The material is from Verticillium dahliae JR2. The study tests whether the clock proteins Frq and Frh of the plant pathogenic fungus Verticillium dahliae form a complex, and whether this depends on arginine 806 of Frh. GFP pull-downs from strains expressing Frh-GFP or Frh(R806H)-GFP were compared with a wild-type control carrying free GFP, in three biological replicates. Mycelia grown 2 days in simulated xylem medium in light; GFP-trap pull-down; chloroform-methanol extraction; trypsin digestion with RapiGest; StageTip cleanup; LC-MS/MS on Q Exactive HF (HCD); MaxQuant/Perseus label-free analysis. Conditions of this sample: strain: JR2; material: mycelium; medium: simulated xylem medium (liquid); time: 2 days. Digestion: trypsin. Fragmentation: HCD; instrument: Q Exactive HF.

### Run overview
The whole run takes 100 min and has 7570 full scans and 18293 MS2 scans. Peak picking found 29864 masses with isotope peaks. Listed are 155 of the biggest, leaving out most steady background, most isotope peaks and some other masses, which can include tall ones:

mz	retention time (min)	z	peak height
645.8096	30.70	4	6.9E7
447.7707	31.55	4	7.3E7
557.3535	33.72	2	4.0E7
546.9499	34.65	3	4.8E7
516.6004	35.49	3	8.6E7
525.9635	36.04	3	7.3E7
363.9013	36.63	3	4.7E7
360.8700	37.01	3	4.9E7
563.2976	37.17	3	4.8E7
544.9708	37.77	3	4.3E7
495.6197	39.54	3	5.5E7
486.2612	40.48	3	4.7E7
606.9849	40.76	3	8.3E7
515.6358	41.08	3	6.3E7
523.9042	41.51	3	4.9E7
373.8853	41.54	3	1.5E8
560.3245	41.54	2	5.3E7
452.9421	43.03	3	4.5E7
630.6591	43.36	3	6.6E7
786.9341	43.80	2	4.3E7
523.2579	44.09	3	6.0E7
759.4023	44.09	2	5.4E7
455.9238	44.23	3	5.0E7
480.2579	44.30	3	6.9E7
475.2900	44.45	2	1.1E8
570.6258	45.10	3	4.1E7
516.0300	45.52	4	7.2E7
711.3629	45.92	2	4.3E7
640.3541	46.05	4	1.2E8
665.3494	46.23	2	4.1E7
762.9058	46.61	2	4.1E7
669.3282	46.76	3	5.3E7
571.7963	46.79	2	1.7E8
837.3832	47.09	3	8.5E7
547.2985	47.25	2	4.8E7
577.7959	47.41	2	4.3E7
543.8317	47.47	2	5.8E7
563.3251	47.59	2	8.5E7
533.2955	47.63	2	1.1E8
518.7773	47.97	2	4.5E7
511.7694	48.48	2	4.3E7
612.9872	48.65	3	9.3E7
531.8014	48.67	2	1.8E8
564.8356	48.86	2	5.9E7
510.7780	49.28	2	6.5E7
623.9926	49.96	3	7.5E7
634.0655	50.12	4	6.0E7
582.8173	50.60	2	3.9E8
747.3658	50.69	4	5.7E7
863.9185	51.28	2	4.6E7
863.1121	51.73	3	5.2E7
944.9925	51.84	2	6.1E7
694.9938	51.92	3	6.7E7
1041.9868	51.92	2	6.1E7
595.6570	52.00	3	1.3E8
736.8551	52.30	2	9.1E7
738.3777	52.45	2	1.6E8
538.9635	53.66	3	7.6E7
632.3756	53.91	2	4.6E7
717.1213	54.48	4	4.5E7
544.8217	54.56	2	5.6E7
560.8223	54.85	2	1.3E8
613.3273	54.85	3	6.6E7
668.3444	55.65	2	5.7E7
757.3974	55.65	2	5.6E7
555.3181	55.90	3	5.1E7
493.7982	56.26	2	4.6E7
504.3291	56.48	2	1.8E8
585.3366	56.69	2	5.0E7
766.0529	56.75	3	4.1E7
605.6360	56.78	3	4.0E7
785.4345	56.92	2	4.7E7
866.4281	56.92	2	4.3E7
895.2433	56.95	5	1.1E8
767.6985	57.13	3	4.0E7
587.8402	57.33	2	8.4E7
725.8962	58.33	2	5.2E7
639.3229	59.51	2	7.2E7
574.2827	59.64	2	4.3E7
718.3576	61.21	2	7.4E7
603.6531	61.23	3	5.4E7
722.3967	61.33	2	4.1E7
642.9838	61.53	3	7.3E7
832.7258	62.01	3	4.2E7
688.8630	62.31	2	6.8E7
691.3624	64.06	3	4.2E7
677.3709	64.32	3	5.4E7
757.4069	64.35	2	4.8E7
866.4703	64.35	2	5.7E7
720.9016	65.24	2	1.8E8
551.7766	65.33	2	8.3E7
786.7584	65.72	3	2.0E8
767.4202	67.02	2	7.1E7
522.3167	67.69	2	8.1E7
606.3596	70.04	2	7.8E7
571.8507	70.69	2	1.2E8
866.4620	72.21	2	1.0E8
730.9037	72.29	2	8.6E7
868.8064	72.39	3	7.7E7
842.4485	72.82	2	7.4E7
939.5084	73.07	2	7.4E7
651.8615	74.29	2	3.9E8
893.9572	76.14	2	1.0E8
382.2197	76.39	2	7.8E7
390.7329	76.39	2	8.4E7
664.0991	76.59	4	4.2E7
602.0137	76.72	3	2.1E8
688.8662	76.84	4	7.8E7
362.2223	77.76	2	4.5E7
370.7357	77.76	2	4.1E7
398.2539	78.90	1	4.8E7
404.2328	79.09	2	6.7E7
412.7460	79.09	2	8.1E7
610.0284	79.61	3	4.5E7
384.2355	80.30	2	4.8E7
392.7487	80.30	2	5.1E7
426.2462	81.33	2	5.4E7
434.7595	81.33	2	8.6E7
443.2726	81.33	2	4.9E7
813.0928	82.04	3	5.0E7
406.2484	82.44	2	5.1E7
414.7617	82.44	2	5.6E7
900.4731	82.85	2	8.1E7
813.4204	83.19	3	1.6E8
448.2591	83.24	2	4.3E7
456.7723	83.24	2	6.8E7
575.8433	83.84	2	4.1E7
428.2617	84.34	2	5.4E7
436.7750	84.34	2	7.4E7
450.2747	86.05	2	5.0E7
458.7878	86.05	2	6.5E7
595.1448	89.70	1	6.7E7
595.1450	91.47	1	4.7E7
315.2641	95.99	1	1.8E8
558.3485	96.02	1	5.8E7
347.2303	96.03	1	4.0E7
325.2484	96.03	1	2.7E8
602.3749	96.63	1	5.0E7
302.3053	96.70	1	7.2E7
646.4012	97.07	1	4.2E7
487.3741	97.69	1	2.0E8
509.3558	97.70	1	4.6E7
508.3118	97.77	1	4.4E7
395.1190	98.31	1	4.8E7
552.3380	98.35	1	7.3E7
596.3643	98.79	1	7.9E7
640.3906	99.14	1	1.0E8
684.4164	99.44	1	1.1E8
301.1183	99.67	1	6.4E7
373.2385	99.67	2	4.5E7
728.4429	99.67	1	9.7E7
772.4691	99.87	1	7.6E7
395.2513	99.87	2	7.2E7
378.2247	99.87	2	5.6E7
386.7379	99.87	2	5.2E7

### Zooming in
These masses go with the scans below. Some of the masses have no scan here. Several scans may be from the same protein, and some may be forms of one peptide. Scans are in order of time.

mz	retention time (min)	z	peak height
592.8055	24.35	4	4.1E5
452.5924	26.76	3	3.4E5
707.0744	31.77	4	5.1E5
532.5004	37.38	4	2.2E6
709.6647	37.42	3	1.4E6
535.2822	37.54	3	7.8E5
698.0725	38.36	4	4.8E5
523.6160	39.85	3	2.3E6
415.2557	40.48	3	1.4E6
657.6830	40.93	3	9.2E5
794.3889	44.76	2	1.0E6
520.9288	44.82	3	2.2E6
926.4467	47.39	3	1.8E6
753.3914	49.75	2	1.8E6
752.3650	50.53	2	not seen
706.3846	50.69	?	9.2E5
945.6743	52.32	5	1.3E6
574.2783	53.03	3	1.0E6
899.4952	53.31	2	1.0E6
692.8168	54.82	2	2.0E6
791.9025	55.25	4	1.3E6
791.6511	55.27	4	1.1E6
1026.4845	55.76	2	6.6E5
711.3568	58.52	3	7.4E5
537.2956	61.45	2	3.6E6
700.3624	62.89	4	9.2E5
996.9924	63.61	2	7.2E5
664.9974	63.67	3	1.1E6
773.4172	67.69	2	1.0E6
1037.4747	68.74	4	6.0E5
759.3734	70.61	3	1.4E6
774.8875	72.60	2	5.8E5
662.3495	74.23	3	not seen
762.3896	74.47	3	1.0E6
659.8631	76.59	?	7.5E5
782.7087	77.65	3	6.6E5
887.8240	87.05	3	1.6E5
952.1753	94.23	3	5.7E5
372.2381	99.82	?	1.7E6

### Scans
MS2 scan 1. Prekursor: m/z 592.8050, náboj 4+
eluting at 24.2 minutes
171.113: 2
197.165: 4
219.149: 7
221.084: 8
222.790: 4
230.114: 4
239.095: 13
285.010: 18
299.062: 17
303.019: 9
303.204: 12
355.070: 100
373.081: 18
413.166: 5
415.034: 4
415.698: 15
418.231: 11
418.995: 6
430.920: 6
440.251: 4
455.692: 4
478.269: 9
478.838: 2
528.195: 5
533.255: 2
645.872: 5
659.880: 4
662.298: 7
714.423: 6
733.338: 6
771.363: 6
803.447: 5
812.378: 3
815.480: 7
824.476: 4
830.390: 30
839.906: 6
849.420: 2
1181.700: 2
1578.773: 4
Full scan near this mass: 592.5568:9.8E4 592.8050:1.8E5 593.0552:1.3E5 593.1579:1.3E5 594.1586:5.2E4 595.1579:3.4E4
Peak assignments: -
Proposed peptide: unidentified

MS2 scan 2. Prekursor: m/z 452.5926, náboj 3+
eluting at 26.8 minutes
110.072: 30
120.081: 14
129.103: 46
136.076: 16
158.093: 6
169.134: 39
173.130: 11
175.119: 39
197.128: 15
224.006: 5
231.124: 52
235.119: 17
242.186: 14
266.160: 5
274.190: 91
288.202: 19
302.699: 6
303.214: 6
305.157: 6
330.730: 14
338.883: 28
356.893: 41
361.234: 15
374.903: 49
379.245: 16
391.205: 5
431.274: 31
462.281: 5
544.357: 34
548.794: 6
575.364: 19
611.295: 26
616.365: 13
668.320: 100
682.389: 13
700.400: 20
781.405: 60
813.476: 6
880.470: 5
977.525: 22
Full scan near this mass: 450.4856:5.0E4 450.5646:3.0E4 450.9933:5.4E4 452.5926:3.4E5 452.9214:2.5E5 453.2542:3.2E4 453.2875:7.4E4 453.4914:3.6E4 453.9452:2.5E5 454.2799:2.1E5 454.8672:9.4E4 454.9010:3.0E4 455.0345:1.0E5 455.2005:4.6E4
Peak assignments: y1 +R 175.119 | y2 +L 288.202 | y4 +C[Carbamidomethyl]Y 611.295 | y5 +G 668.320 | y6 +L 781.405 | y6(2+) 391.205 | y7 +V 880.470 | y8 +P 977.525 | b2 +LK 242.186 | b3 +H 379.245 | b5 +PV 575.364 | y1-17 158.093 | b3-18 361.234 | int(PV-28) 169.134 | int(PV) 197.128 | int(HP) 235.119 | int(KH) 266.160 | int(KHPV) 462.281 | Imm-H 110.072 | Imm-Y 136.076
Proposed peptide: LKHPVLGC[Carbamidomethyl]YLR [99%]

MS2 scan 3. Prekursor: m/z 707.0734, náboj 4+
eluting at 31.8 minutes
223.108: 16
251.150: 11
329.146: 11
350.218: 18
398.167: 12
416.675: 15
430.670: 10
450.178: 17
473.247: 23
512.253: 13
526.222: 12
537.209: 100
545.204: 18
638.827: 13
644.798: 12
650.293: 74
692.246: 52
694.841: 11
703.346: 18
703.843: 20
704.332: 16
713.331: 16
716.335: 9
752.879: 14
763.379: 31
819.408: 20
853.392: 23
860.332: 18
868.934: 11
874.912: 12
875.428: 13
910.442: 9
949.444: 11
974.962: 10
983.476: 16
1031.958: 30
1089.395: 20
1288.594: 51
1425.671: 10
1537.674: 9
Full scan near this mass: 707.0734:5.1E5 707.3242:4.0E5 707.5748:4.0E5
Peak assignments: y3 +C[Carbamidomethyl]DR 450.178 | y4 +S 537.209 | y5 +I 650.293 | y6 +I 763.379 | y8 +GE 949.444 | y11 +PNQ 1288.594 | y11(2+) 644.798 | y12 +H 1425.671 | y12(2+) 713.331 | y14(2+) +VI 819.408 | y15(2+) +V 868.934 | y17(2+) +ND 983.476 | b6 692.246 | b8 +PA 860.332 | b8(2+) 430.670 | b10 +ND 1089.395 | b10(2+) 545.204 | b14 1537.674 | b19(2+) 1031.958 | y12-18(2+) 704.332 | y17-17(2+) 974.962 | a2 223.108 | int(IH) 251.150 | int(NDV) 329.146 | int(VIH) 350.218 | int(PAND) 398.167 | int(PNQGE) 526.222
Proposed peptide: SYSHGC[Carbamidomethyl]PANDVVIHPNQGEIISC[Carbamidomethyl]DR [90%]

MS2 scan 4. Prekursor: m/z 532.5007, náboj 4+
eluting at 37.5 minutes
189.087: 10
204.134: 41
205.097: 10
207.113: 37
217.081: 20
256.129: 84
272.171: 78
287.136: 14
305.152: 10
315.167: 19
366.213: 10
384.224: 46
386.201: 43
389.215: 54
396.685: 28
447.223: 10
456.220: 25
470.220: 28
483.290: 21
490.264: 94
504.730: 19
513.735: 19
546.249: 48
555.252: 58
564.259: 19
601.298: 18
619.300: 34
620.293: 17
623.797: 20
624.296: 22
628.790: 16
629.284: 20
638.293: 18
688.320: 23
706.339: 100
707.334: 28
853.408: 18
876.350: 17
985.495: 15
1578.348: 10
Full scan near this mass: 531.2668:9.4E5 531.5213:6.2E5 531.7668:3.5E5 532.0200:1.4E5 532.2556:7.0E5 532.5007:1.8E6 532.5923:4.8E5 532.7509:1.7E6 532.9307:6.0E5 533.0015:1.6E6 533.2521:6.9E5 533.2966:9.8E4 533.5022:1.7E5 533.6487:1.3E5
Peak assignments: y2 +GK 204.134 | y4 +GQ 389.215 | y5 +T 490.264 | y6 +E 619.300 | y7 +S 706.339 | y8 +F 853.408 | b4 386.201 | b8(2+) 396.685 | b9(2+) +F 470.220 | b10(2+) +S 513.735 | b11(2+) +T 564.259 | y3-17 315.167 | y6-18 601.298 | y7-18 688.320 | b10-18(2+) 504.730 | b11-18(2+) 555.252 | b12-18(2+) 628.790 | b12-17(2+) 629.284 | int(ST) 189.087 | int(GF) 205.097 | int(SE) 217.081 | int(TGQ) 287.136
Proposed peptide: KAADPDHGFSTFFSETGQGK [99%]

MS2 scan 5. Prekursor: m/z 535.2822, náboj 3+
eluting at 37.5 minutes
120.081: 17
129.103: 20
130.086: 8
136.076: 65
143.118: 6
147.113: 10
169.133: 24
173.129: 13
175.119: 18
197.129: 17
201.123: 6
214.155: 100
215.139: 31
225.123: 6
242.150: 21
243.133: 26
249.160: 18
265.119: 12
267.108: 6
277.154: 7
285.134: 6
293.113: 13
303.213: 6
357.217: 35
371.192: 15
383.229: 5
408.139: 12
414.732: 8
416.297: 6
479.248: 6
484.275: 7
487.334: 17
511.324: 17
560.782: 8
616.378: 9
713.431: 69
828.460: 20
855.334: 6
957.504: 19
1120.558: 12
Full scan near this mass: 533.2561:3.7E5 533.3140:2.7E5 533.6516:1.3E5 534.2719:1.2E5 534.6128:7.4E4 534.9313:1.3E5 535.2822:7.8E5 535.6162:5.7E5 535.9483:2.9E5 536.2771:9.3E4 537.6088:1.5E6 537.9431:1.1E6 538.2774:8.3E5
Peak assignments: y1 +R 175.119 | y2 +K 303.213 | y3 +I 416.297 | y4 +A 487.334 | y5 +E 616.378 | y6 +P 713.431 | y6(2+) 357.217 | y7 +D 828.460 | y7(2+) 414.732 | y8 +E 957.504 | y8(2+) 479.248 | y9 +Y 1120.558 | y9(2+) 560.782 | b2 +[Carbamidomethyl]-AL 242.150 | b3 +E 371.192 | b4 +L 484.275 | a2 214.155 | int(LE-28) 215.139 | int(LE-18) 225.123 | int(LE) 243.133 | int(LY-28) 249.160 | int(YE-28) 265.119 | int(LY) 277.154 | int(YE) 293.113 | int(YED) 408.139 | Imm-Y 136.076
Proposed peptide: [Carbamidomethyl]-ALELYEDPEAIKR [70%]

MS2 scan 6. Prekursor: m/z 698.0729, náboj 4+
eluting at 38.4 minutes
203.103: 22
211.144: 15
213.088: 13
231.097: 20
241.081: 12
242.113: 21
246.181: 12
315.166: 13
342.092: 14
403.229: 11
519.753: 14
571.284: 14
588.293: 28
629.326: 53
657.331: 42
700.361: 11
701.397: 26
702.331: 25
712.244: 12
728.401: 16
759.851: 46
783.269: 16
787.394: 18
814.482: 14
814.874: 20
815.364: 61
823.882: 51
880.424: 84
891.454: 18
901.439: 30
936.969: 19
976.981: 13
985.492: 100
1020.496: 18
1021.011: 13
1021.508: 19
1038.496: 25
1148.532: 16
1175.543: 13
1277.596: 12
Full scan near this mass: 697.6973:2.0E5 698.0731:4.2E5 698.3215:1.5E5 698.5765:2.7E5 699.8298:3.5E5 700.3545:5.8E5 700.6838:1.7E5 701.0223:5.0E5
Peak assignments: y3 +VER 403.229 | y5 +PE 629.326 | y5(2+) 315.166 | y6 +A 700.361 | y7 +S 787.394 | y8 +N 901.439 | y9 +H 1038.496 | y9(2+) 519.753 | y13(2+) 759.851 | y14(2+) +Q 823.882 | y15(2+) +L 880.424 | y16(2+) +L 936.969 | y17(2+) +P 985.492 | y17(3+) 657.331 | y18(2+) +A 1021.011 | y9-18 1020.496 | y14-18(2+) 814.874 | y14-17(2+) 815.364 | y17-17(2+) 976.981 | b3-18 242.113 | int(TE-28) 203.103 | int(PL) 211.144 | int(TE-18) 213.088 | int(TE) 231.097 | y18(2+) 13C 1021.508
Proposed peptide: ASTEEDDAPLLQDVEHHNSAPEVER at M+1 [99%]

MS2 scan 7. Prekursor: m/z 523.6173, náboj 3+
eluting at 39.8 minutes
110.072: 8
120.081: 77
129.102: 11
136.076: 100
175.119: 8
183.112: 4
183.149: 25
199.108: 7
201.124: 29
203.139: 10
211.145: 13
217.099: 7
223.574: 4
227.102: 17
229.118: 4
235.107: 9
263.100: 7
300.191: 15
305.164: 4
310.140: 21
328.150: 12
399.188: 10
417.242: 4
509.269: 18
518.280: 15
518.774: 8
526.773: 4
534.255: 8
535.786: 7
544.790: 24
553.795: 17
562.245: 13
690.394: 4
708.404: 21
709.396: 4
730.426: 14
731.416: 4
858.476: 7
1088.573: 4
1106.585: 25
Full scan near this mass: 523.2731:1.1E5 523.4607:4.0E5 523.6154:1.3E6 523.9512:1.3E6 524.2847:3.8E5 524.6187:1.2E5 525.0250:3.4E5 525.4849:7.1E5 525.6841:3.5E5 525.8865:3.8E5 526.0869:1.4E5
Peak assignments: y2 +LA 203.139 | y3 +P 300.191 | b6 708.404 | b9(2+) +PET 518.280 | b10 +A 1106.585 | b10(2+) 553.795 | b6-18 690.394 | b9-18(2+) 509.269 | b10-18 1088.573 | b10-18(2+) 544.790 | int(SL-18) 183.112 | int(LP-28) 183.149 | int(PE-28) 199.108 | int(SL) 201.124 | int(LP) 211.145 | int(PE) 227.102 | int(AY) 235.107 | int(PET-18) 310.140 | int(PET) 328.150 | int(PETA) 399.188 | Imm-H 110.072 | Imm-Y 136.076
Proposed peptide: KHLESLPETAYPLA [90%]

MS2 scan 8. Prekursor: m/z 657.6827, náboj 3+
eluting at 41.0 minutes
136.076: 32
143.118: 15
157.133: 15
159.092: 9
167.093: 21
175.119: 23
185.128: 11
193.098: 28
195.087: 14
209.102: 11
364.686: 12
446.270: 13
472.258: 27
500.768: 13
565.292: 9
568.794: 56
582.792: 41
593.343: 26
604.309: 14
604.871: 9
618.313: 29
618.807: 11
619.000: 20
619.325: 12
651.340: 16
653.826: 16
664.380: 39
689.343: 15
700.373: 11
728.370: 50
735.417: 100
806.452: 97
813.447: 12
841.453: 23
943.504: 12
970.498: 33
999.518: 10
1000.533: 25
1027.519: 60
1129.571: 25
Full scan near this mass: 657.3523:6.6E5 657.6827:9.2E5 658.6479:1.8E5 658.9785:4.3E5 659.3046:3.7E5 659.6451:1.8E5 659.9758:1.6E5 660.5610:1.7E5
Peak assignments: y1 +R 175.119 | y4 +GTI 446.270 | y5 +F 593.343 | y6 +A 664.380 | y7 +A 735.417 | y8 +A 806.452 | y9 +H 943.504 | y9(2+) 472.258 | y10 +G 1000.533 | y10(2+) 500.768 | y11 +E 1129.571 | y11(2+) 565.292 | y18(3+) 619.000 | b7 728.370 | b7(2+) 364.686 | b8 +I 841.453 | b9 +E 970.498 | b10 +G 1027.519 | b11(2+) +H 582.792 | b12(2+) +A 618.313 | b13(2+) +A 653.826 | b14(2+) +A 689.343 | a7 700.373 | a10 999.518 | precursor-18(3+) 651.340 | int(AI-28) 157.133 | int(GH-28) 167.093 | int(AI) 185.128 | int(GH) 195.087 | int(HA) 209.102
Proposed peptide: DRGISQAIEGHAAAFGTIR at M+1 [99%]

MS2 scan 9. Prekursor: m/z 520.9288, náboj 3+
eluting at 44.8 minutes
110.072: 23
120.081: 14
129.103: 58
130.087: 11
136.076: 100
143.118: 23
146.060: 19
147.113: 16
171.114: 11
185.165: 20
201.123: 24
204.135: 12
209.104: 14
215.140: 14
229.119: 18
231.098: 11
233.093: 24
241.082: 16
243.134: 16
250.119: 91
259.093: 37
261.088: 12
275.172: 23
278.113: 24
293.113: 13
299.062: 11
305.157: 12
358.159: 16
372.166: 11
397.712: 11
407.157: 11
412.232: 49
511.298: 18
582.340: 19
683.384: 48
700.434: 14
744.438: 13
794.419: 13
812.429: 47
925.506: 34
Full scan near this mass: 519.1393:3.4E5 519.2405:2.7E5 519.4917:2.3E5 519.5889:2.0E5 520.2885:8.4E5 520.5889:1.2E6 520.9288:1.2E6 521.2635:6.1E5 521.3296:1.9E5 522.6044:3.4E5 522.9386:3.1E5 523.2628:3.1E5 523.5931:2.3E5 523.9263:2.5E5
Peak assignments: y1 +K 147.113 | y2 +G 204.135 | y3 +A 275.172 | y4 +H 412.232 | y5 +V 511.298 | y6 +A 582.340 | y7 +T 683.384 | y8 +E 812.429 | y9 +I 925.506 | b2 +NY 278.113 | b3 +E 407.157 | y1-18 129.103 | y1-17 130.087 | y8-18 794.419 | y8-18(2+) 397.712 | b2-17 261.088 | a2 250.119 | int(AV-28) 143.118 | int(AV) 171.114 | int(EV-28) 201.123 | int(HA) 209.104 | int(IE-28) 215.140 | int(EV) 229.119 | int(ET) 231.098 | int(EE-18) 241.082 | int(IE) 243.134 | int(EE) 259.093 | int(YE) 293.113 | int(EEV) 358.159 | Imm-H 110.072 | Imm-Y 136.076
Proposed peptide: NYEEVIETAVHAGK at M+1 [99%]

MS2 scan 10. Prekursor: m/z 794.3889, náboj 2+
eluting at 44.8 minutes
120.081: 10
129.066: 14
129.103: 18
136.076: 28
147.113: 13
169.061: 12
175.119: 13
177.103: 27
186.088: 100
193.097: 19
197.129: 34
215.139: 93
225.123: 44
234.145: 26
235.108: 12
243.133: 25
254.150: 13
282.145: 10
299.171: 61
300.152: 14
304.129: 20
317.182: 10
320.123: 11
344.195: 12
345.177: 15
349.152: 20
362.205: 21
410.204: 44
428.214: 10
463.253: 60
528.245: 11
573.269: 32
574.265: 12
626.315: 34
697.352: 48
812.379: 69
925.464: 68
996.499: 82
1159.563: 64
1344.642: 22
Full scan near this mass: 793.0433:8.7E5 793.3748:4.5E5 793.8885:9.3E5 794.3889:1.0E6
Peak assignments: y1 +K 147.113 | y2 +S 234.145 | y3 +Q 362.205 | y4 +T 463.253 | y5 +Y 626.315 | y6 +A 697.352 | y7 +D 812.379 | y8 +L 925.464 | y9 +A 996.499 | y10 +Y 1159.563 | y12 +GQ 1344.642 | b2 +EL 243.133 | b3 +G 300.152 | b4 +Q 428.214 | y1-18 129.103 | y3-18 344.195 | y3-17 345.177 | b2-18 225.123 | b3-18 282.145 | b4-18 410.204 | b5-18 573.269 | a2 215.139 | int(GQ) 186.088 | int(YA) 235.108 | int(LGQ) 299.171 | int(GQY) 349.152 | Imm-Y 136.076
Proposed peptide: ELGQYALDAYTQSK at M+1 [99%]

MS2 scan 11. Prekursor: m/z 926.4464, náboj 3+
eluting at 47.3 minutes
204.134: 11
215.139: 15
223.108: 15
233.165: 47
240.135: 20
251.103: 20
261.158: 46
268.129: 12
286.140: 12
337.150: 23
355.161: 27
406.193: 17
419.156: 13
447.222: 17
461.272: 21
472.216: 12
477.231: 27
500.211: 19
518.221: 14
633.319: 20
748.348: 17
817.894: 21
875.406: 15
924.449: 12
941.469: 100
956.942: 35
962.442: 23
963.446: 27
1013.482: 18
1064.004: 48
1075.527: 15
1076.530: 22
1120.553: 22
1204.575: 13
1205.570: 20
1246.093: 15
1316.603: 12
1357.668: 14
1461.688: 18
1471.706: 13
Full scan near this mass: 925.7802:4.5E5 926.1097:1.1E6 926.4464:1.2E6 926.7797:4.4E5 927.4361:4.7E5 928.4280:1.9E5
Peak assignments: y2 +NK 261.158 | y4 +SI 461.272 | y9 941.469 | y14 1357.668 | y15 +N 1471.706 | y16(2+) +Y 817.894 | y17(2+) +D 875.406 | y18(2+) +Y 956.942 | y19(2+) +L 1013.482 | y20(2+) +T 1064.004 | y21(2+) +I 1120.553 | b3 +EGV 286.140 | y9-17 924.449 | b3-18 268.129 | b4-18 355.161 | b5-18 518.221 | int(IT) 215.139 | int(SY-28) 223.108 | int(SY) 251.103
Proposed peptide: EGVSYITLYDYNSGSGKPGPNDSINK at M+2 [90%]

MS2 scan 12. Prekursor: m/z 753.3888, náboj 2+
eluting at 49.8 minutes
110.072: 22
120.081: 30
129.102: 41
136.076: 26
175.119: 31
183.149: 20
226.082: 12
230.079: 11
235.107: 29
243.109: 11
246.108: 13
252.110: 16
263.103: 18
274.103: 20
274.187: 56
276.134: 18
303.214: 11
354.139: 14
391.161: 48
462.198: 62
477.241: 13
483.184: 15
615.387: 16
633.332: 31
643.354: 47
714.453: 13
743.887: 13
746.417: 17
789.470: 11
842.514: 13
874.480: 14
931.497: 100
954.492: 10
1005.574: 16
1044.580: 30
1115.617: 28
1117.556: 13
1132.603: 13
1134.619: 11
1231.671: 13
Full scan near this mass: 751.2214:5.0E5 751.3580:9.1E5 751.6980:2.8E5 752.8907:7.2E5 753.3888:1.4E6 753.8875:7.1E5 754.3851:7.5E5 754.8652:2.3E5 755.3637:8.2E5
Peak assignments: y1 +R 175.119 | y6 633.332 | y7 +L 746.417 | y8 +Q 874.480 | y9 +G 931.497 | y10 +I 1044.580 | y11 +A 1115.617 | b2 +DF 263.103 | b3 +Q 391.161 | b4 +A 462.198 | a2 235.107 | int(FQ) 276.134 | Imm-F 120.081
Proposed peptide: DFQAIGQLSAATQR [99%]

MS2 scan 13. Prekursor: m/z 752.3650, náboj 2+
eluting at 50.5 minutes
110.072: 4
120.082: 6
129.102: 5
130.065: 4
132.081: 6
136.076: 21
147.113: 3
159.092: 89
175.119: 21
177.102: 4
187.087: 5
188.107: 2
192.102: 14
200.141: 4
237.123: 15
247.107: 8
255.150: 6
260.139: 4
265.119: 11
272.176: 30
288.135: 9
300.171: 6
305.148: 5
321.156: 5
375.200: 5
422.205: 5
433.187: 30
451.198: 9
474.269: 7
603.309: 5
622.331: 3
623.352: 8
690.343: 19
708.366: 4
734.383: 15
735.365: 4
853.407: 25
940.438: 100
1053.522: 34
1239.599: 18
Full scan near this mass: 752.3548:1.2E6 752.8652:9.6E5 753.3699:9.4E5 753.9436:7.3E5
Peak assignments: y1 +R 175.119 | y3 +AE 375.200 | y4 +V 474.269 | y5 +E 603.309 | y6 +S 690.343 | y7 +Y 853.407 | y8 +S 940.438 | y9 +I 1053.522 | y10 +W 1239.599 | b2 +YT 265.119 | b3 +W 451.198 | b2-18 247.107 | b3-18 433.187 | a2 237.123 | int(TW-28) 260.139 | int(WI-28) 272.176 | int(TW) 288.135 | int(WI) 300.171 | Imm-Y 136.076 | Imm-W 159.092
Proposed peptide: YTWISYSEVAER [99%]

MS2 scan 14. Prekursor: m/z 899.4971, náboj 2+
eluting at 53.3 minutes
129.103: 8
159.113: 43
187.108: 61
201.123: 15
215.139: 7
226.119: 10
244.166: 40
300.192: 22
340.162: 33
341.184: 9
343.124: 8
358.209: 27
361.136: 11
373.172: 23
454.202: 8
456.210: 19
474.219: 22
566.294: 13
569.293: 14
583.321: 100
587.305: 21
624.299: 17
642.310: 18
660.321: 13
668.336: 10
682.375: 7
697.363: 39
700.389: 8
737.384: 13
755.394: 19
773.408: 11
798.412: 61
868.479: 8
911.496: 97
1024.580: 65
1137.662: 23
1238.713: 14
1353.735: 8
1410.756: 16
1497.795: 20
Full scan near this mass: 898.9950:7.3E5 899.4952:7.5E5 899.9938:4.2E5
Peak assignments: y2 +PK 244.166 | y3 +N 358.209 | y5 +PQ 583.321 | y6 +N 697.363 | y7 +T 798.412 | y8 +L 911.496 | y9 +I 1024.580 | y10 +L 1137.662 | y11 +T 1238.713 | y12 +D 1353.735 | y13 +G 1410.756 | y14 +S 1497.795 | b2 +SV 187.108 | b3 +L 300.192 | b7 660.321 | b8 +L 773.408 | y1-18 129.103 | y3-17 341.184 | y5-17 566.294 | b7-18 642.310 | b8-18 755.394 | b9-18 868.479 | a2 159.113 | int(LS) 201.123 | int(TL) 215.139 | int(PQ) 226.119 | int(NPQ) 340.162 | int(SGDT) 361.136 | int(LSGD) 373.172 | int(NPQN) 454.202
Proposed peptide: SVLSGDTLILTNPQNPK at M+1 [99%]

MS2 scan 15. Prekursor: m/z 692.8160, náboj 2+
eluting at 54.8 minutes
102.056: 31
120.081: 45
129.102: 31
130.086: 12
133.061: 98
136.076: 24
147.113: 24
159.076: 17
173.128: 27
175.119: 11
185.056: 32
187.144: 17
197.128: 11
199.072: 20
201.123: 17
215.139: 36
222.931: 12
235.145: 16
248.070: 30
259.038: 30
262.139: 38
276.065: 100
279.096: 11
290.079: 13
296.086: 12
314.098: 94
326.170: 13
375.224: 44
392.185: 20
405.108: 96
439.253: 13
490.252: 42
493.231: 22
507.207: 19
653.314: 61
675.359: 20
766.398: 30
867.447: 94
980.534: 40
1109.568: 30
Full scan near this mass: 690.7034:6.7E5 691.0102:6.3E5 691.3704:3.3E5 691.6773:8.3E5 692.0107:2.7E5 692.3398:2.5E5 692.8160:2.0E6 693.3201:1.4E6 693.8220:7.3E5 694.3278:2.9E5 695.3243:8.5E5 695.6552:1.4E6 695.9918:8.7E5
Peak assignments: y1 +K 147.113 | y2 +D 262.139 | y3 +L 375.224 | y4 +D 490.252 | y5 +Y 653.314 | y6 +I 766.398 | y7 +T 867.447 | y8 +I 980.534 | y9 +E 1109.568 | b2 +DC[Carbamidomethyl] 276.065 | b3 +E 405.108 | y1-18 129.102 | y1-17 130.086 | a2 248.070 | int(IT-28) 187.144 | int(IT-18) 197.128 | int(IT) 215.139 | int(YD) 279.096 | int(C[Carbamidomethyl]E) 290.079 | int(IYD) 392.185 | int(TIYD) 493.231 | int(YDLD) 507.207 | Imm-E 102.056 | Imm-Y 136.076
Proposed peptide: DC[Carbamidomethyl]EITIYDLDK [99%]

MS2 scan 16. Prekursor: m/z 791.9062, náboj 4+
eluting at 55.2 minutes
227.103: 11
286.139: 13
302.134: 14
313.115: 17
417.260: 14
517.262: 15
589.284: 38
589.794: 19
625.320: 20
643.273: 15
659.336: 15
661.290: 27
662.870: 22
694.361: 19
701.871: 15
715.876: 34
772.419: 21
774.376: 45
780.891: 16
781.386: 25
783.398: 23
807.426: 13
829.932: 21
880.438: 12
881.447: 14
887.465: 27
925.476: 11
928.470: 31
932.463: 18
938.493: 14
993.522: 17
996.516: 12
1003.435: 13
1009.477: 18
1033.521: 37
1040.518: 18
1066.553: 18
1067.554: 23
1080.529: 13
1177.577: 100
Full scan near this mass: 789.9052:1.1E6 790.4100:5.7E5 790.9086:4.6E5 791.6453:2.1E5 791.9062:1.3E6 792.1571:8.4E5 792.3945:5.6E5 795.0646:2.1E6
Peak assignments: y8 880.438 | y9 +E 1009.477 | y10 +A 1080.529 | y11 +P 1177.577 | y11(2+) 589.284 | b3 +RFI 417.260 | b8 932.463 | b12(2+) 659.336 | b13(2+) +I 715.876 | b14(2+) +I 772.419 | b15(2+) +D 829.932 | b17(3+) +QS 625.320 | b17-18(2+) 928.470 | b19-18(2+) 1033.521 | int(ETA) 302.134 | y8 13C 881.447
Proposed peptide: RFITANNDKGEAIIDQSIPAEADFVETAK at M+1 [90%]

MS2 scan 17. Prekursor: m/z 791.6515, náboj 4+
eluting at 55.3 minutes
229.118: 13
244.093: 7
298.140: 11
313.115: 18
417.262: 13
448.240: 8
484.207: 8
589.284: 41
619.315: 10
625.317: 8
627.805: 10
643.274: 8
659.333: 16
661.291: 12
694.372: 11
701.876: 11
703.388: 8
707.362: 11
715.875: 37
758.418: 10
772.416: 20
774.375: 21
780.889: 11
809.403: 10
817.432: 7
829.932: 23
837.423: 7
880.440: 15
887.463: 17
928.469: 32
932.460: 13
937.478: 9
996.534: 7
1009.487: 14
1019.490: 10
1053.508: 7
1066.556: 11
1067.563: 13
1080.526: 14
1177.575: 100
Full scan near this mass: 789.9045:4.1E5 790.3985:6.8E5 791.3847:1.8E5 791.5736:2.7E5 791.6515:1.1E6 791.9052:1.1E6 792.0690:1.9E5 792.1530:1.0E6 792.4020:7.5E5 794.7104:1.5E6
Peak assignments: y4 448.240 | y6 +FV 694.372 | y7 +D 809.403 | y8 +A 880.440 | y9 +E 1009.487 | y10 +A 1080.526 | y11 +P 1177.575 | y11(2+) 589.284 | b3 +RFI 417.262 | b6 +TAN 703.388 | b7 +N 817.432 | b8 +D 932.460 | b12(2+) 659.333 | b13(2+) +I 715.875 | b14(2+) +I 772.416 | b15(2+) +D 829.932 | b17(2+) +QS 937.478 | b17(3+) 625.317 | b13-17(2+) 707.362 | b17-18(2+) 928.469 | int(ID) 229.118 | int(DQ) 244.093 | int(PAE) 298.140 | int(PAEAD) 484.207
Proposed peptide: RFITANNDKGEAIIDQSIPAEADFVETAK [99%]

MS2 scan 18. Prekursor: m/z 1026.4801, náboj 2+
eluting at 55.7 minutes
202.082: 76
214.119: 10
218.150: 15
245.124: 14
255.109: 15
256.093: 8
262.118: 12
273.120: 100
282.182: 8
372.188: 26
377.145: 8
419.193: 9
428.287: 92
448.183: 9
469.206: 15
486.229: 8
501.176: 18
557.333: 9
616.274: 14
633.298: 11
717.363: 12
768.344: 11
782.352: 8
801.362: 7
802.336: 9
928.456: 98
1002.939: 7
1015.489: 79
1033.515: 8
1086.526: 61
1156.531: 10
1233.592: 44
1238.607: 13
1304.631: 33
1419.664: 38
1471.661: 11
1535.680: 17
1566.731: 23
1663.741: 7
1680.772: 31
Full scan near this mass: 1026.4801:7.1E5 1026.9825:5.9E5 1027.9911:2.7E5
Peak assignments: y2 +AK 218.150 | y4 +PL 428.287 | y5 +E 557.333 | y6 +C[Carbamidomethyl] 717.363 | y8 +PN 928.456 | y9 +S 1015.489 | y10 +A 1086.526 | y11 +F 1233.592 | y12 +A 1304.631 | y13 +D 1419.664 | y14 +F 1566.731 | y15 +N 1680.772 | b2 +NS 202.082 | b3 +A 273.120 | b4 +V 372.188 | b5 +N 486.229 | b6 +F 633.298 | y15-17 1663.741 | b3-18 255.109 | b3-17 256.093 | b5-17 469.206 | b6-17 616.274 | b8-17 802.336 | a3 245.124 | int(VN) 214.119 | int(NF) 262.118 | int(PLA) 282.182 | int(NFD) 377.145 | int(NFDA) 448.183 | int(PNC[Carbamidomethyl]E) 501.176
Proposed peptide: NSAVNFDAFASPNC[Carbamidomethyl]EPLAK [99%]

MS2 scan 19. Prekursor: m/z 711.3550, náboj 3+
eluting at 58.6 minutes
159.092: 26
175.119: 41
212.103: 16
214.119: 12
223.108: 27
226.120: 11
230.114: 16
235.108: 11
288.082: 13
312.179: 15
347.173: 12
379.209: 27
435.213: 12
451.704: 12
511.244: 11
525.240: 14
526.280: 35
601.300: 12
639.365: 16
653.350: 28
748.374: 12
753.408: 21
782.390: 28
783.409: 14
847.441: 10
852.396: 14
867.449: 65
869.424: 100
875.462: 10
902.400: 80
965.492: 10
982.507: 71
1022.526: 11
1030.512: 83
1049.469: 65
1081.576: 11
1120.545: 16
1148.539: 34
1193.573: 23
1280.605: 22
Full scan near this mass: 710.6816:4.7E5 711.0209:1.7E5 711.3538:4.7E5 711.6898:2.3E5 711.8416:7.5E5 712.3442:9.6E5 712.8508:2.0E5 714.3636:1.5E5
Peak assignments: y1 +R 175.119 | y2 +H 312.179 | y5 +NNI 653.350 | y6 +E 782.390 | y7 +S 869.424 | y7(2+) 435.213 | y8 +L 982.507 | y9 +V 1081.576 | b5 601.300 | b7 +WD 902.400 | b7(2+) 451.704 | b8 +F 1049.469 | b8(2+) 525.240 | b9 +V 1148.539 | y7-17 852.396 | a9 1120.545 | Imm-W 159.092
Proposed peptide: SDRELWDFVLSENNIHR at M+2 [99%]

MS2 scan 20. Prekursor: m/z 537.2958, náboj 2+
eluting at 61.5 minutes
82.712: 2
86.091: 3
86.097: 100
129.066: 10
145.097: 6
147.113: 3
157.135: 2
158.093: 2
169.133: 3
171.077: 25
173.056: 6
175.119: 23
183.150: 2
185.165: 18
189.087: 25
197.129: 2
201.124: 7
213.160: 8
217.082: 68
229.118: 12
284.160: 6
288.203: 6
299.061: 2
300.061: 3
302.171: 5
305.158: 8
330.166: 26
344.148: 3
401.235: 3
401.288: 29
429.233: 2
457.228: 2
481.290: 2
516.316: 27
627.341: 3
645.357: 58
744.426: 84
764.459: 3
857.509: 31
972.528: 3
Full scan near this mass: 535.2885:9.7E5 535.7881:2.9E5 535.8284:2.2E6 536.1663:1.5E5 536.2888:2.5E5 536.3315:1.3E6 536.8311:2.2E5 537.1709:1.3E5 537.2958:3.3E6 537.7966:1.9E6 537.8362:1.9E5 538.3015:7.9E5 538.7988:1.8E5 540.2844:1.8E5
Peak assignments: y1 +R 175.119 | y2 +L 288.203 | y3 +L 401.288 | y4 +D 516.316 | y5 +E 645.357 | y6 +V 744.426 | y7 +I 857.509 | y8 +D 972.528 | b2 +TD 217.082 | b3 +I 330.166 | b4 +V 429.233 | y1-17 158.093 | y5-18 627.341 | a2 189.087 | a3 302.171 | int(IV-28) 185.165 | int(DI-28) 201.124 | int(IV) 213.160 | int(DI) 229.118 | int(VED) 344.148 | int(DIVE) 457.228 | Imm-L/I 86.097
Proposed peptide: TDIVEDLLR [99%]

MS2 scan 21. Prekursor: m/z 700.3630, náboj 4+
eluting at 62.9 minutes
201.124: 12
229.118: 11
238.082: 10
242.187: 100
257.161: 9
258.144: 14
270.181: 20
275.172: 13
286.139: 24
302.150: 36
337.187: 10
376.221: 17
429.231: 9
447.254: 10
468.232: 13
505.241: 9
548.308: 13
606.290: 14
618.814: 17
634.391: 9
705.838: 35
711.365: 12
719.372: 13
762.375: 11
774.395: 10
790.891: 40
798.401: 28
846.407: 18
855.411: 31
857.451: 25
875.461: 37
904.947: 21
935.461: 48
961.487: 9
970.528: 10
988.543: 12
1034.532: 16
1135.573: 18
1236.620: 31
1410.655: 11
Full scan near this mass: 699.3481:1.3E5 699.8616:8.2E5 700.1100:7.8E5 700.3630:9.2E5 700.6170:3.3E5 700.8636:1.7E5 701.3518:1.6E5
Peak assignments: -
Proposed peptide: unknown

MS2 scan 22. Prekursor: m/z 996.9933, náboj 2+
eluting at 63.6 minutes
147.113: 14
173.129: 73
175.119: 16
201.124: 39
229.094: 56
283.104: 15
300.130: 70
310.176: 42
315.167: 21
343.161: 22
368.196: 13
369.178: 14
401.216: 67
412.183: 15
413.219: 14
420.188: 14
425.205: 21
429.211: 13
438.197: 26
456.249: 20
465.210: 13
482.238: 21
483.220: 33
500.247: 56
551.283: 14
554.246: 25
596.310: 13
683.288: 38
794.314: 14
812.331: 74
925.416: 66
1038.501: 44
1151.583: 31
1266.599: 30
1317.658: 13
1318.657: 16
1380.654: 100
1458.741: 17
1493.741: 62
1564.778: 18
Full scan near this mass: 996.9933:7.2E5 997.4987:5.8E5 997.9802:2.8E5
Peak assignments: y1 +K 147.113 | y2 +Y 310.176 | y3 +D 425.205 | y4 +E 554.246 | y5 +E 683.288 | y6 +E 812.331 | y7 +I 925.416 | y8 +L 1038.501 | y9 +L 1151.583 | y11 +ND 1380.654 | y12 +I 1493.741 | y13 +A 1564.778 | b2 +TV 201.124 | b3 +N 315.167 | b4 +N 429.211 | b5 +A 500.247 | y6-18 794.314 | b4-17 412.183 | b5-18 482.238 | b5-17 483.220 | b6-17 596.310 | a2 173.129 | a4 401.216 | int(NN) 229.094 | int(NNA) 300.130 | int(IND) 343.161 | int(INDL) 456.249
Proposed peptide: TVNNAINDLLIEEEDYK [99%]

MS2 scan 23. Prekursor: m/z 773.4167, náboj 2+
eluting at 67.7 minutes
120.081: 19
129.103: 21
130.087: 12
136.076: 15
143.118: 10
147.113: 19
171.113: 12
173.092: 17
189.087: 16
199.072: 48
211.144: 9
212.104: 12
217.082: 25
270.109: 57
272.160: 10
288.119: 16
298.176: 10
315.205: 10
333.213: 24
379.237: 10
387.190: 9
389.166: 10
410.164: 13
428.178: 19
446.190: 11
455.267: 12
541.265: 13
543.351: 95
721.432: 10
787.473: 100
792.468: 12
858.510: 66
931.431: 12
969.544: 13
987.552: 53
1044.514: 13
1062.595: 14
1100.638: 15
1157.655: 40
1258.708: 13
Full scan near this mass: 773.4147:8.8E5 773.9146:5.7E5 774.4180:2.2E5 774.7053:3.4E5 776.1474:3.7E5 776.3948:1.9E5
Peak assignments: y1 +K 147.113 | y3 +SV 333.213 | y5 +PL 543.351 | y7 +PF 787.473 | y8 +A 858.510 | y9 +E 987.552 | y10 +L 1100.638 | y11 +G 1157.655 | y12 +T 1258.708 | b2 +DT 217.082 | b3 +A 288.119 | b4 +T 389.166 | b5 +G 446.190 | y1-18 129.103 | y1-17 130.087 | y3-18 315.205 | y9-18 969.544 | b2-18 199.072 | b3-18 270.109 | b5-18 428.178 | b6-18 541.265 | a2 189.087 | int(GL-28) 143.118 | int(GL) 171.113 | int(TA) 173.092 | int(PL) 211.144 | int(TGL) 272.160 | int(PLS) 298.176 | int(PFPL) 455.267 | Imm-F 120.081
Proposed peptide: DTATGLEAPFPLSVK [99%]

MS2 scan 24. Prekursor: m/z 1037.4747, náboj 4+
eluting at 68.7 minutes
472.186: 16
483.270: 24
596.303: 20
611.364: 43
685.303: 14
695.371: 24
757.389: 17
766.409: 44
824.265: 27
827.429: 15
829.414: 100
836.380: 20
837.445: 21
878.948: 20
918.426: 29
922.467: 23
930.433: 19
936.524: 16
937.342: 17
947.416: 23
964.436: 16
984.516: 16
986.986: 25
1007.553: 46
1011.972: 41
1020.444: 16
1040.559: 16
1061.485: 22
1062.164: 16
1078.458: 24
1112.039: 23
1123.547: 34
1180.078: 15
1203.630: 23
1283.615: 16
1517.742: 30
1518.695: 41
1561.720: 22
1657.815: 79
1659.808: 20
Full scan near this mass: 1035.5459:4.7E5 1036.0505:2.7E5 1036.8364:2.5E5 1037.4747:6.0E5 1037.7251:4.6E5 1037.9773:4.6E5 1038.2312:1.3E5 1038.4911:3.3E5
Peak assignments: y4 483.270 | y5 +K 611.364 | y7 +TD 827.429 | y9 +NV 1040.559 | y10 +Y 1203.630 | y14 1657.815 | y14(2+) 829.414 | y15(2+) +V 878.948 | y16(2+) +S 922.467 | y17(2+) +E 986.986 | y19(2+) +C[Carbamidomethyl]L 1123.547 | y20(2+) +I 1180.078 | b8 836.380 | b10 +GA 964.436 | b11 +P 1061.485 | b10-17 947.416
Proposed peptide: TDFSTGNIGAPC[Carbamidomethyl]YC[Carbamidomethyl]NEIC[Carbamidomethyl]LESVPDLEYNVTDKPNPR at M+1 [85%] or TDFSTGNIGAPC[Carbamidomethyl]YC[Carbamidomethyl]N[Deamidated]EIC[Carbamidomethyl]LESVPDLEYNVTDKPNPR [5%]
The extra dalton could be deamidation or an isotope peak.

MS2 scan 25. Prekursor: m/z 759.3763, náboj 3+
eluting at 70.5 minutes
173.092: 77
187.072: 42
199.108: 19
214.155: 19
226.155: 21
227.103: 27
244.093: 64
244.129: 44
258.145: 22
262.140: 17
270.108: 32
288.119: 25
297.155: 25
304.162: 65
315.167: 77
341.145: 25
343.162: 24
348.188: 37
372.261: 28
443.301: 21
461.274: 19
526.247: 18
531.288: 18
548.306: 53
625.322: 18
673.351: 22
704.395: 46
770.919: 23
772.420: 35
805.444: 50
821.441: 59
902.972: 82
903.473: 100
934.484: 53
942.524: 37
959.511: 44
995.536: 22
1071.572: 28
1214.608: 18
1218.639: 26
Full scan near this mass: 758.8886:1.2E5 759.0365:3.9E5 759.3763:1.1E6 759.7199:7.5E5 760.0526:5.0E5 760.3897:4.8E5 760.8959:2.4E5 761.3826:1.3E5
Peak assignments: y3 +PKK 372.261 | y4 +A 443.301 | y6 +DD 673.351 | y7 +V 772.420 | y9 +GI 942.524 | y10 +E 1071.572 | y11 +F 1218.639 | b2 +TA 173.092 | b3 +A 244.129 | b4 +A 315.167 | b4-18 297.155 | int(AGD) 244.093
Proposed peptide: TAAAGDDIDDLFEGIVDDAPKK [90%]

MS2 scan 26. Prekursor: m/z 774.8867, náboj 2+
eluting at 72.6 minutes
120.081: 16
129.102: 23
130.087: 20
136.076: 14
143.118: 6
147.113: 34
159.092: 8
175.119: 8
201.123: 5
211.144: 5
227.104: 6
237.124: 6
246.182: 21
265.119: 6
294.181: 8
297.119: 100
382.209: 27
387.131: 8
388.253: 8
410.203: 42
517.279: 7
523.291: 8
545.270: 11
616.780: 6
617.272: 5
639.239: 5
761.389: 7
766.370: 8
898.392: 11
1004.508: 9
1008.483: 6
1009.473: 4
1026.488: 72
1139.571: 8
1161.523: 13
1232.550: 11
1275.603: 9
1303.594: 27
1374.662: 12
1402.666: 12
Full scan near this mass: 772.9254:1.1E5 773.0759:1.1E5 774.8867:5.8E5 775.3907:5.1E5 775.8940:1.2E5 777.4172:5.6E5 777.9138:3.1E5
Peak assignments: y1 +K 147.113 | y2 +F 294.181 | b3 +C[Carbamidomethyl]PE 387.131 | b12 1402.666 | y1-18 129.102 | y1-17 130.087 | a12 1374.662 | precursor-17(2+) 766.370 | Imm-F 120.081
Proposed peptide: C[Carbamidomethyl]PELDLVADIEFK [70%]

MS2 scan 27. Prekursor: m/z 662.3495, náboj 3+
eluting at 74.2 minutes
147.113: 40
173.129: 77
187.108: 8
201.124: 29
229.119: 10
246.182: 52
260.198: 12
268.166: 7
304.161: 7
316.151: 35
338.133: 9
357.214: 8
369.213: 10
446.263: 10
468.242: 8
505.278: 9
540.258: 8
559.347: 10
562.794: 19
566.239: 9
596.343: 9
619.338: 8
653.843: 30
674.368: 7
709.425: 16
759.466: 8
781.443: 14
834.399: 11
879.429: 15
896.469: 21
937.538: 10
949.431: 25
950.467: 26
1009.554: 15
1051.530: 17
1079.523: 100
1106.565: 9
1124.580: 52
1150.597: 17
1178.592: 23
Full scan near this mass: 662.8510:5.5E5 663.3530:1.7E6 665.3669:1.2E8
Peak assignments: y1 +K 147.113 | y2 +I 260.198 | y5 +EGI 559.347 | y6 +D 674.368 | y7 +C[Carbamidomethyl] 834.399 | y8 +D 949.431 | b4 369.213 | b7 +IGG 596.343 | b8 +L 709.425 | b10 +LD 937.538
Proposed peptide: TPAVIGGLLDVDC[Carbamidomethyl]DEGIIK [99%]

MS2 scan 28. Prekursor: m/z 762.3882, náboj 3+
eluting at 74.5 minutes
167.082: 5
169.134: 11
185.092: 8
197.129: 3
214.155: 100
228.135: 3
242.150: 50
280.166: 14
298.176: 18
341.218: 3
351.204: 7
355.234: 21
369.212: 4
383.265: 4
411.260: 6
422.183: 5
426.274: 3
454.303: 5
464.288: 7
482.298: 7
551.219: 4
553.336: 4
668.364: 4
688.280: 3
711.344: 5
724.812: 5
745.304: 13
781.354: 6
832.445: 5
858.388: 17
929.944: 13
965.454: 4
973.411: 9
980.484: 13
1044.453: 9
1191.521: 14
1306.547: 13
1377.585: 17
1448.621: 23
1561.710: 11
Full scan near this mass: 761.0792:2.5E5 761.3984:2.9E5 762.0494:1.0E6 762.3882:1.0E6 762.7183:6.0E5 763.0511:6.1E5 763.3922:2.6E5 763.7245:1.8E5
Peak assignments: y5 711.344 | y8 +PTA 980.484
Proposed peptide: GQASDASLSFVQLPTAPEYFR at M+1 [50%]

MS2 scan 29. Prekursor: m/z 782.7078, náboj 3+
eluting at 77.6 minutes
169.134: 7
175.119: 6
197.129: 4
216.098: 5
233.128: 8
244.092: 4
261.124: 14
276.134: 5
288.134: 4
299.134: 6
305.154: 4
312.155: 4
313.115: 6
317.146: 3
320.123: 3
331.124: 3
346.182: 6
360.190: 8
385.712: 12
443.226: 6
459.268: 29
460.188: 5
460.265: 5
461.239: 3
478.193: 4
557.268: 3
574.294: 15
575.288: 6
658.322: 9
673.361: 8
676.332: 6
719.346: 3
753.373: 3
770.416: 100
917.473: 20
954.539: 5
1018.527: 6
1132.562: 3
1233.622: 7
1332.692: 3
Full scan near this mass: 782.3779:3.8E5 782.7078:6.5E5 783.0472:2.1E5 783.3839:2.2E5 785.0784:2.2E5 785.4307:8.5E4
Peak assignments: y1 +R 175.119 | y3 +GN 346.182 | y4 +L 459.268 | y5 +D 574.294 | y6 +V 673.361 | y7 +P 770.416 | y7(2+) 385.712 | y8 +F 917.473 | y9 +T 1018.527 | y10 +N 1132.562 | y11 +T 1233.622 | y12 +V 1332.692 | b3 +GDA 244.092 | b4 +S 331.124 | b5 +F 478.193 | y5-17 557.268 | b4-18 313.115 | b5-18 460.188 | a3 216.098 | int(PV-28) 169.134 | int(PV) 197.129 | int(PY-28) 233.128 | int(PY) 261.124 | int(FQ) 276.134 | int(TNT-18) 299.134 | int(PVD) 312.155 | int(TNT) 317.146 | int(PYV) 360.190 | int(PYVT) 461.239 | int(PYVTNT) 676.332
Proposed peptide: GDASFFQPYVTNTFPVDLGNR at M+1 [55%] or GDASFFQ[Deamidated]PYVTNTFPVDLGNR [40%]
The extra dalton could be deamidation or an isotope peak.

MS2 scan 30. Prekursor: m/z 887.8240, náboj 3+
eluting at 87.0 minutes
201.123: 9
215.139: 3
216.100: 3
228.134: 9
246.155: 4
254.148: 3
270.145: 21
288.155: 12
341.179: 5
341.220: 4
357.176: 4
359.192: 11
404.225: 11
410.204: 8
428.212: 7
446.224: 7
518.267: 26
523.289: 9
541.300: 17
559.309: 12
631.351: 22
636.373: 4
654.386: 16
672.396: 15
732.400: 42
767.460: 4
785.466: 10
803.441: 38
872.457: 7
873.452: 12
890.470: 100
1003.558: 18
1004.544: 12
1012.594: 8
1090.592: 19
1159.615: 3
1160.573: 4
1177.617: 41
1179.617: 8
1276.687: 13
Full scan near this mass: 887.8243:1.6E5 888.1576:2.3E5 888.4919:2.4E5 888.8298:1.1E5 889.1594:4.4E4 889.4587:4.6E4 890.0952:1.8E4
Peak assignments: y2 +AR 246.155 | y4 +GT 404.225 | y5 +N 518.267 | y6 +I 631.351 | y7 +T 732.400 | y8 +A 803.441 | y9 +S 890.470 | y10 +I 1003.558 | y11 +S 1090.592 | y12 +S 1177.617 | y13 +V 1276.687 | b3 +SSL 288.155 | b4 +A 359.192 | b5 +S 446.224 | b6 +L 559.309 | b7 +L 672.396 | b10 +LNI 1012.594 | y9-18 872.457 | y9-17 873.452 | y12-18 1159.615 | b3-18 270.145 | b4-18 341.179 | b5-18 428.212 | b6-18 541.300 | b7-18 654.386 | b8-18 767.460 | int(SL) 201.123 | int(TI) 215.139 | int(NT) 216.100 | int(LN) 228.134 | int(LLN) 341.220
Proposed peptide: SSLASLLLNINTSAVSSISATINGTAR [99%]

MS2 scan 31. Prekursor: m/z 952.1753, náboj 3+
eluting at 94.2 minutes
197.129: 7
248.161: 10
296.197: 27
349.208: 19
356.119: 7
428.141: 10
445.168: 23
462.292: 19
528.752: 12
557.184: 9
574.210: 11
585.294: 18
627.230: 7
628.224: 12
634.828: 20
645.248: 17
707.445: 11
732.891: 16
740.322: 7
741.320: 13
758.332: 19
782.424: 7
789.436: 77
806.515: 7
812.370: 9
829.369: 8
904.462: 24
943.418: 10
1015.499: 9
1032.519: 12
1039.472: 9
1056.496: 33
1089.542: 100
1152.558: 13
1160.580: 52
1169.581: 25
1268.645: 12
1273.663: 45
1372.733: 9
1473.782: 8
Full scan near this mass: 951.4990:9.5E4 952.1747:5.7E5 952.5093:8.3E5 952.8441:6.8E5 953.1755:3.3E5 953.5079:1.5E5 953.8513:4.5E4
Peak assignments: y2 +TK 248.161 | y3 +T 349.208 | y4 +L 462.292 | y7 +PTE 789.436 | y8 +D 904.462 | y9 +Q 1032.519 | y10 +G 1089.542 | y11 +A 1160.580 | y12 +I 1273.663 | y13 +V 1372.733 | y14 +T 1473.782 | b5 445.168 | b6 +E 574.210 | b7 +A 645.248 | b8 +I 758.332 | b9 +A 829.369 | b10 +N 943.418 | b11 +L 1056.496 | b12 +L 1169.581 | b13 +V 1268.645 | y9-17 1015.499 | b4-18 356.119 | b5-17 428.141 | b6-17 557.184 | b7-17 628.224 | b8-18 740.322 | b11-17 1039.472 | b12-17 1152.558
Proposed peptide: DGSNAEAIANLLVLTVIAGQDPTELTTK [99%]

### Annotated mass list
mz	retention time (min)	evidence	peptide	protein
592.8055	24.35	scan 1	unknown	-
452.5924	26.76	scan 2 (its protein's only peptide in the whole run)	LKHPVLGC[Carbamidomethyl]YLR	Dolichyl-phosphate-mannose--protein mannosyltransferase (A0A2J8CJQ8) (rests on one peptide)
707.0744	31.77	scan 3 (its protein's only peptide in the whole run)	SYSHGC[Carbamidomethyl]PANDVVIHPNQGEIISC[Carbamidomethyl]DR	Uncharacterized protein (A0A2J8DL82) (rests on one peptide)
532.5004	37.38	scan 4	KAADPDHGFSTFFSETGQGK	Tubulin alpha chain (A0A444SAD9)
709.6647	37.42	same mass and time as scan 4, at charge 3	KAADPDHGFSTFFSETGQGK	Tubulin alpha chain (A0A444SAD9)
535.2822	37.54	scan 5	[Carbamidomethyl]-ALELYEDPEAIKR (uncertain)	Clathrin heavy chain (A0A2J8E1J3), if the peptide is right
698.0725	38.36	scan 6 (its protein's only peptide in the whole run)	ASTEEDDAPLLQDVEHHNSAPEVER at M+1	V-type proton ATPase subunit a (A0A2J8CI87) (rests on one peptide)
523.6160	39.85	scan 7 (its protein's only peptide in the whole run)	KHLESLPETAYPLA	Zinc finger CHCC-type domain-containing protein (A0A2J8DWP6) (rests on one peptide)
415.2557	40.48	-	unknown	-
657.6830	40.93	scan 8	DRGISQAIEGHAAAFGTIR at M+1	Clathrin heavy chain (A0A2J8E1J3)
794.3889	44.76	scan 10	ELGQYALDAYTQSK at M+1	aldehyde dehydrogenase (NAD(+)) (A0A2J8DP01)
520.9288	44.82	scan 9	NYEEVIETAVHAGK at M+1	Clathrin heavy chain (A0A2J8E1J3)
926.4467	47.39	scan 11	EGVSYITLYDYNSGSGKPGPNDSINK at M+2	Probable endonuclease LCL3 (A0AA45ALV3)
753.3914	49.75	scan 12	DFQAIGQLSAATQR	J domain-containing protein (A0A2J8DTF0)
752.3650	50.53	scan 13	YTWISYSEVAER	AMP-dependent synthetase/ligase domain-containing protein (A0A444S0X7)
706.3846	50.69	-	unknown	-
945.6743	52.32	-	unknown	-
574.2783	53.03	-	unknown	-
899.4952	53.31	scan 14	SVLSGDTLILTNPQNPK at M+1	Probable endonuclease LCL3 (A0AA45ALV3)
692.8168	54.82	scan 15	DC[Carbamidomethyl]EITIYDLDK	Probable endonuclease LCL3 (A0AA45ALV3)
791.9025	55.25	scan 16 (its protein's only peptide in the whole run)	RFITANNDKGEAIIDQSIPAEADFVETAK at M+1	Cupin type-2 domain-containing protein (A0AA44WE36) (rests on one peptide)
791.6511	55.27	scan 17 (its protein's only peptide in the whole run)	RFITANNDKGEAIIDQSIPAEADFVETAK	Cupin type-2 domain-containing protein (A0AA44WE36) (rests on one peptide)
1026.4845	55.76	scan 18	NSAVNFDAFASPNC[Carbamidomethyl]EPLAK	asparaginase (A0A366P558)
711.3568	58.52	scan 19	SDRELWDFVLSENNIHR at M+2	Clathrin heavy chain (A0A2J8E1J3)
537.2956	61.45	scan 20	TDIVEDLLR	Clathrin heavy chain (A0A2J8E1J3)
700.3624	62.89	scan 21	unknown	-
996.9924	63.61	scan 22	TVNNAINDLLIEEEDYK	Clathrin heavy chain (A0A2J8E1J3)
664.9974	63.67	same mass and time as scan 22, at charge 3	TVNNAINDLLIEEEDYK	Clathrin heavy chain (A0A2J8E1J3)
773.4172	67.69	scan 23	DTATGLEAPFPLSVK	Ribophorin II C-terminal domain-containing protein (A0AA44WJ86)
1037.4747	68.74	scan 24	TDFSTGNIGAPC[Carbamidomethyl]YC[Carbamidomethyl]NEIC[Carbamidomethyl]LESVPDLEYNVTDKPNPR at M+1	AMP-dependent synthetase/ligase domain-containing protein (A0A444S0X7)
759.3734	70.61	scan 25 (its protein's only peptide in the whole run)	TAAAGDDIDDLFEGIVDDAPKK	Maintenance of telomere capping protein 1 (A0A2J8BQT1) (rests on one peptide)
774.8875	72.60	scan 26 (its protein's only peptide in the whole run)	C[Carbamidomethyl]PELDLVADIEFK (uncertain)	Oxysterol-binding protein (A0AA44WPP8), if the peptide is right (rests on one peptide)
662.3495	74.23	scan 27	TPAVIGGLLDVDC[Carbamidomethyl]DEGIIK	Clathrin heavy chain (A0A2J8E1J3)
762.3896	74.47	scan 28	GQASDASLSFVQLPTAPEYFR at M+1 (uncertain)	Probable endonuclease LCL3 (A0AA45ALV3), if the peptide is right
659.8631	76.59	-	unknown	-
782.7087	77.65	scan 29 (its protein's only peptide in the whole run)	GDASFFQPYVTNTFPVDLGNR at M+1 (uncertain)	Cupin type-2 domain-containing protein (A0AA44WE36) (rests on one peptide)
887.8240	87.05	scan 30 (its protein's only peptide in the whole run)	SSLASLLLNINTSAVSSISATINGTAR	Pyridoxamine 5'-phosphate oxidase N-terminal domain-containing protein (A0A2J8F081) (rests on one peptide)
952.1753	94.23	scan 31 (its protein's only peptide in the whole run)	DGSNAEAIANLLVLTVIAGQDPTELTTK	Coatomer subunit epsilon (A0A2J8FL03) (rests on one peptide)
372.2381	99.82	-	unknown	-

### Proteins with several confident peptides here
- Scans 8, 9, 19, 20, 22 and 27: 6 peptides of Clathrin heavy chain (BJF96_g10103, A0A2J8E1J3). These scans cover residues 190-208, 818-836, 958-974, 1143-1156, 1469-1485 and 1554-1562 of its 1679 residues. Scan 5 may belong here too.
- Scans 11, 14 and 15: 3 peptides of Probable endonuclease LCL3 (BJF96_g5256, A0AA45ALV3). These scans cover residues 11-27, 548-558 and 807-832 of its 885 residues. Scan 28 may belong here too.
- Scans 13 and 24: 2 peptides of AMP-dependent synthetase/ligase domain-containing protein (VDGE_03940, A0A444S0X7). These scans cover residues 94-105 and 461-496 of its 705 residues.
- Scans 16, 17 and 29: 2 peptides of Cupin type-2 domain-containing protein (BJF96_g8926, A0AA44WE36). These scans cover residues 12-61 of its 182 residues.